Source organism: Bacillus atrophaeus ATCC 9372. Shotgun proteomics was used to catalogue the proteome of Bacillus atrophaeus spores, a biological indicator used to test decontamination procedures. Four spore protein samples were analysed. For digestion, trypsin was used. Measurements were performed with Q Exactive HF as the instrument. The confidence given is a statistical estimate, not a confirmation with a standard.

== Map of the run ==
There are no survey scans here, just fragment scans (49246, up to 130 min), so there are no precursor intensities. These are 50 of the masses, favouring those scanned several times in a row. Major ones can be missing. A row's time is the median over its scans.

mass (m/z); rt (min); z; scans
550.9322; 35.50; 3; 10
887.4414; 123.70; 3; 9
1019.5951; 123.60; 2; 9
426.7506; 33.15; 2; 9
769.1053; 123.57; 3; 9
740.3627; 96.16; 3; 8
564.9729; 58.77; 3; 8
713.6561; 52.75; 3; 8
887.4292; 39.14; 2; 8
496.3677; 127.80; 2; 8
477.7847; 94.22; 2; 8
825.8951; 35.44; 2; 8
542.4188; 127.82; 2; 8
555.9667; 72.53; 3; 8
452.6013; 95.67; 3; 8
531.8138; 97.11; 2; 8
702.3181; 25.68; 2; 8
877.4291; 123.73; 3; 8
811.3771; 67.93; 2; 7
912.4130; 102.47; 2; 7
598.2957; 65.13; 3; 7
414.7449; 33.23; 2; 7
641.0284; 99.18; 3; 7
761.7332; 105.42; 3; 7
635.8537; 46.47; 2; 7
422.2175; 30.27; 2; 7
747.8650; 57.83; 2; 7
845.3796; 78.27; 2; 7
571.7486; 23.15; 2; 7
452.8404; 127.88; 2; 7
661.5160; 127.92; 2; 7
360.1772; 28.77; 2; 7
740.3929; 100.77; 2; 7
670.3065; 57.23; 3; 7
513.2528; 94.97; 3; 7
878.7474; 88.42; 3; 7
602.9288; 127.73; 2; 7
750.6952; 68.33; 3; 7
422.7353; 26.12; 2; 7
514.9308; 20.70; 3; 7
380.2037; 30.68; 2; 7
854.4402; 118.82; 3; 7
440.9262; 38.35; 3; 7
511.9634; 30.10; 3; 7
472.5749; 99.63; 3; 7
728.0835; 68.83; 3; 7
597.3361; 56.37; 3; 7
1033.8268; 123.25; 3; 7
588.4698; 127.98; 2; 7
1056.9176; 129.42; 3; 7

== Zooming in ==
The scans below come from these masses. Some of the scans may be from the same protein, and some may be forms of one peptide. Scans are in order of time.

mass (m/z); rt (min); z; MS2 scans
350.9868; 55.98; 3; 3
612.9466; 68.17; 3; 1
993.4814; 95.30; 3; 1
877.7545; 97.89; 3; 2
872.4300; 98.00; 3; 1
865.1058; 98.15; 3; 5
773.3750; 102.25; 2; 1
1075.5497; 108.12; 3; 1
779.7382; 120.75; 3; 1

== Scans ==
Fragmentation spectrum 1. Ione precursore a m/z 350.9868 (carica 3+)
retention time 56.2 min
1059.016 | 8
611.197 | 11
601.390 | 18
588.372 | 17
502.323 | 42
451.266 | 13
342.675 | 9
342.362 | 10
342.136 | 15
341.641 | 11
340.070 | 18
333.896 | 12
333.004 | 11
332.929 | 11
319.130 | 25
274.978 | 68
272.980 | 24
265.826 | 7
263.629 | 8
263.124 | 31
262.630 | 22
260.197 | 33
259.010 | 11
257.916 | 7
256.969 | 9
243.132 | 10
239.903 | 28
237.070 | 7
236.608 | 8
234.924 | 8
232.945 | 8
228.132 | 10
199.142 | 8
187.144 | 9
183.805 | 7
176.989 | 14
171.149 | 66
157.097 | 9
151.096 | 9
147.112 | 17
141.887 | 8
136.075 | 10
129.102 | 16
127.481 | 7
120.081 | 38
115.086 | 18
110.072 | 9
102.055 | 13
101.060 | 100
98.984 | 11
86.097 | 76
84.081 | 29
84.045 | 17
Best candidate: no reliable match

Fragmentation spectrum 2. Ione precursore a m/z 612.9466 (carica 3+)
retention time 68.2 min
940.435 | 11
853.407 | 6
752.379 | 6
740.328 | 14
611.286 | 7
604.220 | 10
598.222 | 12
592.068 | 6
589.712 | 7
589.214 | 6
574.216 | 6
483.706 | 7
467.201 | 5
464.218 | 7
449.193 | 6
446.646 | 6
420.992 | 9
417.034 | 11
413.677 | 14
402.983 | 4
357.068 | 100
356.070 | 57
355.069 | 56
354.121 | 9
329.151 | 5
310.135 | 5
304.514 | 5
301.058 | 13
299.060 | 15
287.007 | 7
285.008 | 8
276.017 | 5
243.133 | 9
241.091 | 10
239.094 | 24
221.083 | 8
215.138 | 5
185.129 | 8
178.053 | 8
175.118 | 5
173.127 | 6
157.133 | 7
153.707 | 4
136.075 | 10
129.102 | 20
Best candidate: M(ox)S(-h2o)HISTGGGASLEFMEGK
Probability correct: 30%
From: Phosphoglycerate kinase (pgk, A0ABM5M189), if the peptide is right
Explained peaks:
y1-18	129.102
b3	354.121
b9(2+)	413.677
b10(2+)	449.193
y4	464.218
b4	467.201
b11-18(2+)	483.706
y5	611.286
y6	740.328
y7	853.407
y8	940.435

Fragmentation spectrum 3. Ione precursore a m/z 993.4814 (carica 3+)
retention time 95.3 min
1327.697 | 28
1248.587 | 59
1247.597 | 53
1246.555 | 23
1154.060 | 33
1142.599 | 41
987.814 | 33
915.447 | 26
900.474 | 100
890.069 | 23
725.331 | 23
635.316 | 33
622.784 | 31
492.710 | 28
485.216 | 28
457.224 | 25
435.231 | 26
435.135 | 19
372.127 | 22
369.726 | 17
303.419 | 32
Best candidate: M(ox)SHISTGGGASLEFMEGKELPGVSALNDK
Probability correct: 60%
From: Phosphoglycerate kinase (pgk, A0ABM5M189), if the peptide is right
Explained peaks:
b3	372.127
b4	485.216
b11-18(2+)	492.710
b13(2+)	622.784
y9	900.474
y27(3+)	915.447
precursor-17(3+)	987.814
y11	1142.599
y25(2+)	1247.597
y13	1327.697

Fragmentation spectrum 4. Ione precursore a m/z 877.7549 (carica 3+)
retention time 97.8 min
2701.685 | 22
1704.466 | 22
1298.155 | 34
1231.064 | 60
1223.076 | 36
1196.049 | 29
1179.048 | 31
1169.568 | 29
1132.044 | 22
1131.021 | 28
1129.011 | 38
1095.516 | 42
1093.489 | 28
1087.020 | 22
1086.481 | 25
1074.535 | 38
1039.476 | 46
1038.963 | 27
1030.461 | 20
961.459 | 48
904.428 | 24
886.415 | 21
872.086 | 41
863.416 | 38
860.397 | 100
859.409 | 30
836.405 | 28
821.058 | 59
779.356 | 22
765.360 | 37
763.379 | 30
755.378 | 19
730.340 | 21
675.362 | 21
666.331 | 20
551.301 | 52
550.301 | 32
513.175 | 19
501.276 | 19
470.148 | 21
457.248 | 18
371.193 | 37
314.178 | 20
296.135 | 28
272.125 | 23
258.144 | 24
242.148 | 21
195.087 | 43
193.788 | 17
Best candidate: AVAEALAEAKDTYSVIGGGDSAAAVEK plus a calcium ion in place of two protons (+37.947 Da), site not determined
Probability correct: 40%
From: Phosphoglycerate kinase (pgk, A0ABM5M189), if the peptide is right
Explained peaks:
b3	242.148
y2-18	258.144
AEA internal	272.125
b4	371.193
y7	675.362
b15(2+)	779.356
y10-18	886.415
y10	904.428
y11	961.459
y21-17(2+)	1030.461
y21(2+)	1038.963
y12	1074.535
b23(2+)	1093.489
y22(2+)	1095.516
b24(2+)	1129.011
y23(2+)	1131.021
y25(2+)	1231.064

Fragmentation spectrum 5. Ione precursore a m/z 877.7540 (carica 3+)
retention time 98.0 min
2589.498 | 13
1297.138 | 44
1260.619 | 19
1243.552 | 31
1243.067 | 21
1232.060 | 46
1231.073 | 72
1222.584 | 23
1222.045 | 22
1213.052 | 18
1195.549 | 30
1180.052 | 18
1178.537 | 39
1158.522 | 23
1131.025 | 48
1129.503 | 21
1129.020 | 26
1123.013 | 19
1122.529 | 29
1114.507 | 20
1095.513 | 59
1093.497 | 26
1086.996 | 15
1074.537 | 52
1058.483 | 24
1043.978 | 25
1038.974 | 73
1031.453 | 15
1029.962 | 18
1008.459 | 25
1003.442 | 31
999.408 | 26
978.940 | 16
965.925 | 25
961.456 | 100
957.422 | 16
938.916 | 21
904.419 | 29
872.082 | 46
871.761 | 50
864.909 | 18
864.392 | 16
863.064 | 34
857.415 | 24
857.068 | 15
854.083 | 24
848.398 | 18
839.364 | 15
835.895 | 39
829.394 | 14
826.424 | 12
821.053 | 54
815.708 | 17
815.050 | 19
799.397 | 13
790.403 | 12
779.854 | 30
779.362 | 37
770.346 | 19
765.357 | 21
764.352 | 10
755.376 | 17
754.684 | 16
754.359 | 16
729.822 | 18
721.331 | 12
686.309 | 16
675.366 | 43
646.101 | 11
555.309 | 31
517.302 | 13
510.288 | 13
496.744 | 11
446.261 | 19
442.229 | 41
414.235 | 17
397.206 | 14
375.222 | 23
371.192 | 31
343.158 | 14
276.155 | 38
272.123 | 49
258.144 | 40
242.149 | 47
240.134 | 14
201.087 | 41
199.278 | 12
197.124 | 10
Best candidate: AVAEALAEAKDTYSVIGGGDSAAAVEK with a calcium ion in place of two protons (+37.947 Da); the site is not settled
Probability correct: 90%
From: Phosphoglycerate kinase (pgk, A0ABM5M189)
Explained peaks:
AE internal	201.087
b3	242.149
y2-18	258.144
AEA internal	272.123
y2	276.155
b4	371.192
y3	375.222
a5	414.235
b5	442.229
y4	446.261
y5	517.302
b6	555.309
y7	675.366
b13(2+)	686.309
b14(2+)	729.822
y16-17(2+)	754.359
b15-18(2+)	770.346
b15(2+)	779.362
y8	790.403
y25(3+)	821.053
b9	826.424
y9-18	829.394
b16(2+)	835.895
y17(2+)	839.364
precursor-18(3+)	871.761
precursor-17(3+)	872.082
y19(2+)	938.916
y11	961.456
b20(2+)	978.940
y20(2+)	1003.442
y21-18(2+)	1029.962
y21(2+)	1038.974
y12	1074.537
y22-17(2+)	1086.996
b23(2+)	1093.497
y22(2+)	1095.513
y23-17(2+)	1122.529
b24(2+)	1129.020
y23(2+)	1131.025
b25(2+)	1178.537
y24(2+)	1195.549
y25-18(2+)	1222.045
y25(2+)	1231.073
b26(2+)	1243.067
y14	1260.619

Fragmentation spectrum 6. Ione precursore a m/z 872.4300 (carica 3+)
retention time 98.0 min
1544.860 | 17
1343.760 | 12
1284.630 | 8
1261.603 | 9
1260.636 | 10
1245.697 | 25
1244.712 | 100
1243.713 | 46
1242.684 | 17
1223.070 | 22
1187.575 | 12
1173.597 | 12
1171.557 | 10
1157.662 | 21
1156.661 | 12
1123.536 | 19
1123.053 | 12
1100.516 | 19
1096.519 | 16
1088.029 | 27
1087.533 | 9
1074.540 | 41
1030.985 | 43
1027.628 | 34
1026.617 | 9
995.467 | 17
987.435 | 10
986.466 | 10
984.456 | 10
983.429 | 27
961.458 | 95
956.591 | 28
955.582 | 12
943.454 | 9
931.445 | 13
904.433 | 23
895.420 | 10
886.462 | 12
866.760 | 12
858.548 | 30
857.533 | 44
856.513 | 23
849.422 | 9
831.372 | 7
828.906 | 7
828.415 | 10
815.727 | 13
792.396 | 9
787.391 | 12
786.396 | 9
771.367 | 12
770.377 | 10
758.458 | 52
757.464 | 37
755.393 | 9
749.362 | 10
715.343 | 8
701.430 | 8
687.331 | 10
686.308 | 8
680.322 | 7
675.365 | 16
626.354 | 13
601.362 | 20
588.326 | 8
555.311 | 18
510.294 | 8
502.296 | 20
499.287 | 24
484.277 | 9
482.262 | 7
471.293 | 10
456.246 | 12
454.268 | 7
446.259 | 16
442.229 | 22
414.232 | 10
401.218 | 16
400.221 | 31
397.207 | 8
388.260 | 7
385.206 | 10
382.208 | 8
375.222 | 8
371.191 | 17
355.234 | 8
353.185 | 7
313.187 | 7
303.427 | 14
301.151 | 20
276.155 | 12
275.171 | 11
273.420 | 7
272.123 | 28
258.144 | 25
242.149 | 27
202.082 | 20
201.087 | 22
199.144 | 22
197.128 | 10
Against scan 5, this peptide measures about 15.97 Da lighter. Recurring here: that scan's b6, y2, y3, y4, y7, y11, y12 and y14. Shifted by that mass, divided by the ion's charge: scan 5's b15(2+) to 771.367, y17(2+) to 831.372, y20(2+) to 995.467, y21(2+) to 1030.985, y22(2+) to 1087.533.
Best candidate: AVAEALAEAKDTYSVIGGGDSAAAVEK and a sodium ion in place of a proton (+21.982 Da), position not fixed by the fragments
Probability correct: 90%
From: Phosphoglycerate kinase (pgk, A0ABM5M189)
Explained peaks:
b3	242.149
y2-18	258.144
AEA internal	272.123
y2	276.155
SAAA internal	301.151
AAAV internal	313.187
b4-18	353.185
b4	371.191
y3	375.222
AEAL internal	385.206
a5	414.232
b5	442.229
y4	446.259
y5-18	499.287
b6	555.311
y6	588.326
b7	626.354
y7	675.365
b8	755.393
b15(2+)	771.367
y25(3+)	815.727
y17(2+)	831.372
precursor-17(3+)	866.760
y18(2+)	895.420
y10	904.433
y11-18	943.454
y11	961.458
y20-18(2+)	986.466
y20(2+)	995.467
y21(2+)	1030.985
y12	1074.540
y22(2+)	1087.533
y23(2+)	1123.053
y13	1173.597
y24(2+)	1187.575
y25(2+)	1223.070
y14	1260.636

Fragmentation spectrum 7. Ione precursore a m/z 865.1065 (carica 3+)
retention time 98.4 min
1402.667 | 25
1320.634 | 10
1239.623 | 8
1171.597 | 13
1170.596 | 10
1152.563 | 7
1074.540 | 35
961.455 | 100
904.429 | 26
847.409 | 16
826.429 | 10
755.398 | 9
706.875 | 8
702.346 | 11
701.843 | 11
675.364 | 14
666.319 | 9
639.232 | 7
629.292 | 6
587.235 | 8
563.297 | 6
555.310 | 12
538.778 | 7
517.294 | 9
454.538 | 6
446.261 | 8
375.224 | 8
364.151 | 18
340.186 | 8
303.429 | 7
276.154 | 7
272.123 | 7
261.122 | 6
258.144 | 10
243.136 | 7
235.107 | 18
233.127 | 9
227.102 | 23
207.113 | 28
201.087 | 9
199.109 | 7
Against scan 6, the neutral mass is about 21.97 Da lighter. Recurring here: that scan's b8, y2, y3, y4, y7, y10, y11 and y12.
Best candidate: AVAEALAEAKDTYSVIGGGDSAAAVEK
Probability correct: 99%
From: Phosphoglycerate kinase (pgk, A0ABM5M189)
Explained peaks:
AE internal	201.087
y2-18	258.144
AEA internal	272.123
y2	276.154
y3	375.224
y4	446.261
y5	517.294
b6	555.310
y7	675.364
b14-18(2+)	701.843
b14-17(2+)	702.346
b8	755.398
b9	826.429
y9	847.409
y10	904.429
y11	961.455
y12	1074.540
b12	1170.596
b12 iso1	1171.597
b14-18	1402.667

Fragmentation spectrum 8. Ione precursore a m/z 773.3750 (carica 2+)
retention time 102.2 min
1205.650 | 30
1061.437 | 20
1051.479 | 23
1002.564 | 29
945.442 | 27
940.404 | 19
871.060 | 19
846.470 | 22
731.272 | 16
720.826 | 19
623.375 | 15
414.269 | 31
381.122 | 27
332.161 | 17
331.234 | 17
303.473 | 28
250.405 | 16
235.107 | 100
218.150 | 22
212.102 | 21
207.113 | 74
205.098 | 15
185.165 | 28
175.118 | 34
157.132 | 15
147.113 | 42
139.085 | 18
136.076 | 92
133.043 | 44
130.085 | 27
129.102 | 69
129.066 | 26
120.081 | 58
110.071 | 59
Best candidate: GYC(cam)YGVVDAMVIAK
Probability correct: 90%
From: 4-hydroxy-3-methylbut-2-enyl diphosphate reductase (ispH, A0ABM5LZG0)
Explained peaks:
y1-18	129.102
y1-17	130.085
C(cam) immonium	133.043
Y immonium	136.076
y1	147.113
y2	218.150
y3	331.234
b3	381.122
y8	846.470
y10	1002.564

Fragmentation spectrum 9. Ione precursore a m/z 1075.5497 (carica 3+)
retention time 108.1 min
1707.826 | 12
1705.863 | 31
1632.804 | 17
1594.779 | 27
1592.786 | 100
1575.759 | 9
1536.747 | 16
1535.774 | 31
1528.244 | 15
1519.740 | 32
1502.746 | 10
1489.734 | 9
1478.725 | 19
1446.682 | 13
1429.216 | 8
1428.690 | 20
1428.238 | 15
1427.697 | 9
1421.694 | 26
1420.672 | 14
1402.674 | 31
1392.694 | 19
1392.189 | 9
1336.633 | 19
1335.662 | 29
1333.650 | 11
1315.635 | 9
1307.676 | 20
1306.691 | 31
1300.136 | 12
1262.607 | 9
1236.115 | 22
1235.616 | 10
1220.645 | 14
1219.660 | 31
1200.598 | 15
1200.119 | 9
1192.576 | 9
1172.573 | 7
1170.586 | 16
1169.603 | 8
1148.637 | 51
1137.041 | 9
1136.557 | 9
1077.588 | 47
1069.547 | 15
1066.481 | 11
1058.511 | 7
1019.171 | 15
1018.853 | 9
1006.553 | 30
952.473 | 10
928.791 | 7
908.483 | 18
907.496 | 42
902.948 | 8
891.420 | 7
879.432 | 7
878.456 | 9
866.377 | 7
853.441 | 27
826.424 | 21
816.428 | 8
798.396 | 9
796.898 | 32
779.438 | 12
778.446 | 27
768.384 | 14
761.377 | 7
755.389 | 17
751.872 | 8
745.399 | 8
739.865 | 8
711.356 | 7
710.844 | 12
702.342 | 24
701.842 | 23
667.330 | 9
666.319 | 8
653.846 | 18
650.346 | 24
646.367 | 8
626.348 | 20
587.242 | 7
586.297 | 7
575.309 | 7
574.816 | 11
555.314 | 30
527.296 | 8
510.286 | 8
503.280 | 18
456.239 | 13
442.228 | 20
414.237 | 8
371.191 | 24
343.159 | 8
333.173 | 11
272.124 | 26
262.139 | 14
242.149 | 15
Against scan 7, the neutral mass is about 631.33 Da heavier. Recurring here: that scan's b6, b8, b9 and b12. Shifted by that mass: scan 7's y2 to 907.496 (y8 here), y3 to 1006.553 (y9 here), y4 to 1077.588 (y10 here), y5 to 1148.637 (y11 here), y7 to 1306.691 (y13 here).
Best candidate: AVAEALAEAKDTYSVIGGGDSAAAVEKFGLADK
Probability correct: 99%
From: Phosphoglycerate kinase (pgk, A0ABM5M189)
Explained peaks:
b3	242.149
y2	262.139
AEA internal	272.124
y3	333.173
b4	371.191
b5	442.228
y5	503.280
b6	555.314
y11(2+)	574.816
b7	626.348
y6	650.346
y13(2+)	653.846
b13(2+)	667.330
b14-18(2+)	701.842
b14-17(2+)	702.342
b14(2+)	710.844
y14(2+)	711.356
y15(2+)	739.865
b15-17(2+)	751.872
b8	755.389
y16(2+)	768.384
y7	778.446
y17(2+)	796.898
b9	826.424
y18(2+)	853.441
y8	907.496
y9	1006.553
b11	1069.547
y10	1077.588
y11	1148.637
b12	1170.586
y24(2+)	1200.119
y12	1219.660
y25(2+)	1235.616
y25(2+) iso1	1236.115
y26(2+)	1300.136
y13	1306.691
b13-18	1315.635
b13	1333.650
y27(2+)	1335.662
y28(2+)	1392.189
a14	1392.694
b14-18	1402.674
b14	1420.672
y14	1421.694
y29(2+)	1427.697
y15	1478.725
b15-17	1502.746
b15	1519.740
y16	1535.774
y17-17	1575.759
y17	1592.786
y18	1705.863

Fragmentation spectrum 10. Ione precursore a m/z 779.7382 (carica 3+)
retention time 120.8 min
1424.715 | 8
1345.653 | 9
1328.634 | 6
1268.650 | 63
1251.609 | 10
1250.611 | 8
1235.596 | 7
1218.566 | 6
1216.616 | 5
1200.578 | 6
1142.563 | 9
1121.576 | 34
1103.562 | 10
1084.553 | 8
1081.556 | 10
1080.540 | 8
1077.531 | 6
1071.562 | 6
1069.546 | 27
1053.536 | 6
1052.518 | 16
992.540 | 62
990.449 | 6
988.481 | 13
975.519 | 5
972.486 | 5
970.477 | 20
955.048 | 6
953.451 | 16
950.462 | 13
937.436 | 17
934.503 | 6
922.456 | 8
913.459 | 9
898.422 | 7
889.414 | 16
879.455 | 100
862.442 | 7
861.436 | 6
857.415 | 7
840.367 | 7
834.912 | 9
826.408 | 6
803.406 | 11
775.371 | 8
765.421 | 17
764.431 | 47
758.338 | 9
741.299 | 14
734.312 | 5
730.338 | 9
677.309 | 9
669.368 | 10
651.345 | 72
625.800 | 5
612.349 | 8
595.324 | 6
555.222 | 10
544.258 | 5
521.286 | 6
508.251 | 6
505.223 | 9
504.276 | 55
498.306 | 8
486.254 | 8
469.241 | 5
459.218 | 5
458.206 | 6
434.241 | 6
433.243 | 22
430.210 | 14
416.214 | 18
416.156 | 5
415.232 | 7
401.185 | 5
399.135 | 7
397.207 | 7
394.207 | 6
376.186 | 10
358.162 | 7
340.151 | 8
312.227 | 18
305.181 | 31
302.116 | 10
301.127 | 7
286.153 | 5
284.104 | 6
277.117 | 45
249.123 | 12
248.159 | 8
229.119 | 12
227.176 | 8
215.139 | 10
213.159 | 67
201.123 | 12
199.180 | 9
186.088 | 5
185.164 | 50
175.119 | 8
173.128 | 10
Best candidate: LVVWNGPM(ox)GVFEIDLFAQGTK
Probability correct: 99%
From: Phosphoglycerate kinase (pgk, A0ABM5M189)
Explained peaks:
a2	185.164
QG internal	186.088
ID-28 internal	201.123
b2	213.159
ID internal	229.119
y2	248.159
FE-28 internal	249.123
FE internal	277.117
VW internal	286.153
WN internal	301.127
GPM(ox) internal	302.116
y3	305.181
b3	312.227
EID-18 internal	340.151
EID internal	358.162
VFE internal	376.186
PM(ox)GV internal	401.185
y4-18	415.232
NGPM(ox) internal	416.156
y4-17	416.214
y4	433.243
b4	498.306
y5	504.276
b5-17	595.324
b5	612.349
y6	651.345
b6	669.368
y7	764.431
y15-17(2+)	826.408
y15(2+)	834.912
y8-18	861.436
y8	879.455
b8	913.459
b9-17	953.451
b9	970.477
y9-17	975.519
y9	992.540
b10-17	1052.518
b10	1069.546
y10-18	1103.562
y10	1121.576
b11	1216.616
y11-17	1251.609
y11	1268.650
b12-17	1328.634
b12	1345.653

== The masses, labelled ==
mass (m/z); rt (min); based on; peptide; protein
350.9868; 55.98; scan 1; unknown; -
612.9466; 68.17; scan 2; M(ox)S(-h2o)HISTGGGASLEFMEGK (only a guess); pgk, if the peptide is right
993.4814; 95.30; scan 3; M(ox)SHISTGGGASLEFMEGKELPGVSALNDK (uncertain); pgk, if the peptide is right
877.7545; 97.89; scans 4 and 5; AVAEALAEAKDTYSVIGGGDSAAAVEK and a calcium ion in place of two protons (+37.947 Da), position not fixed by the fragments; pgk
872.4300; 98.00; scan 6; AVAEALAEAKDTYSVIGGGDSAAAVEK, carrying a sodium ion in place of a proton (+21.982 Da) at an undetermined site; pgk
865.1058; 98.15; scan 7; AVAEALAEAKDTYSVIGGGDSAAAVEK; pgk
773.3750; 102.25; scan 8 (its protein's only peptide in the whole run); GYC(cam)YGVVDAMVIAK; ispH (rests on one peptide)
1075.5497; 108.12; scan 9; AVAEALAEAKDTYSVIGGGDSAAAVEKFGLADK; pgk
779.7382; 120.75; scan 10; LVVWNGPM(ox)GVFEIDLFAQGTK; pgk

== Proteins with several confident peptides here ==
- Scans 5, 6, 7, 9 and 10: 3 peptides of Phosphoglycerate kinase (pgk, A0ABM5M189). These scans cover residues 312-365 of its 394 residues. Scans 2, 3 and 4 may belong here too.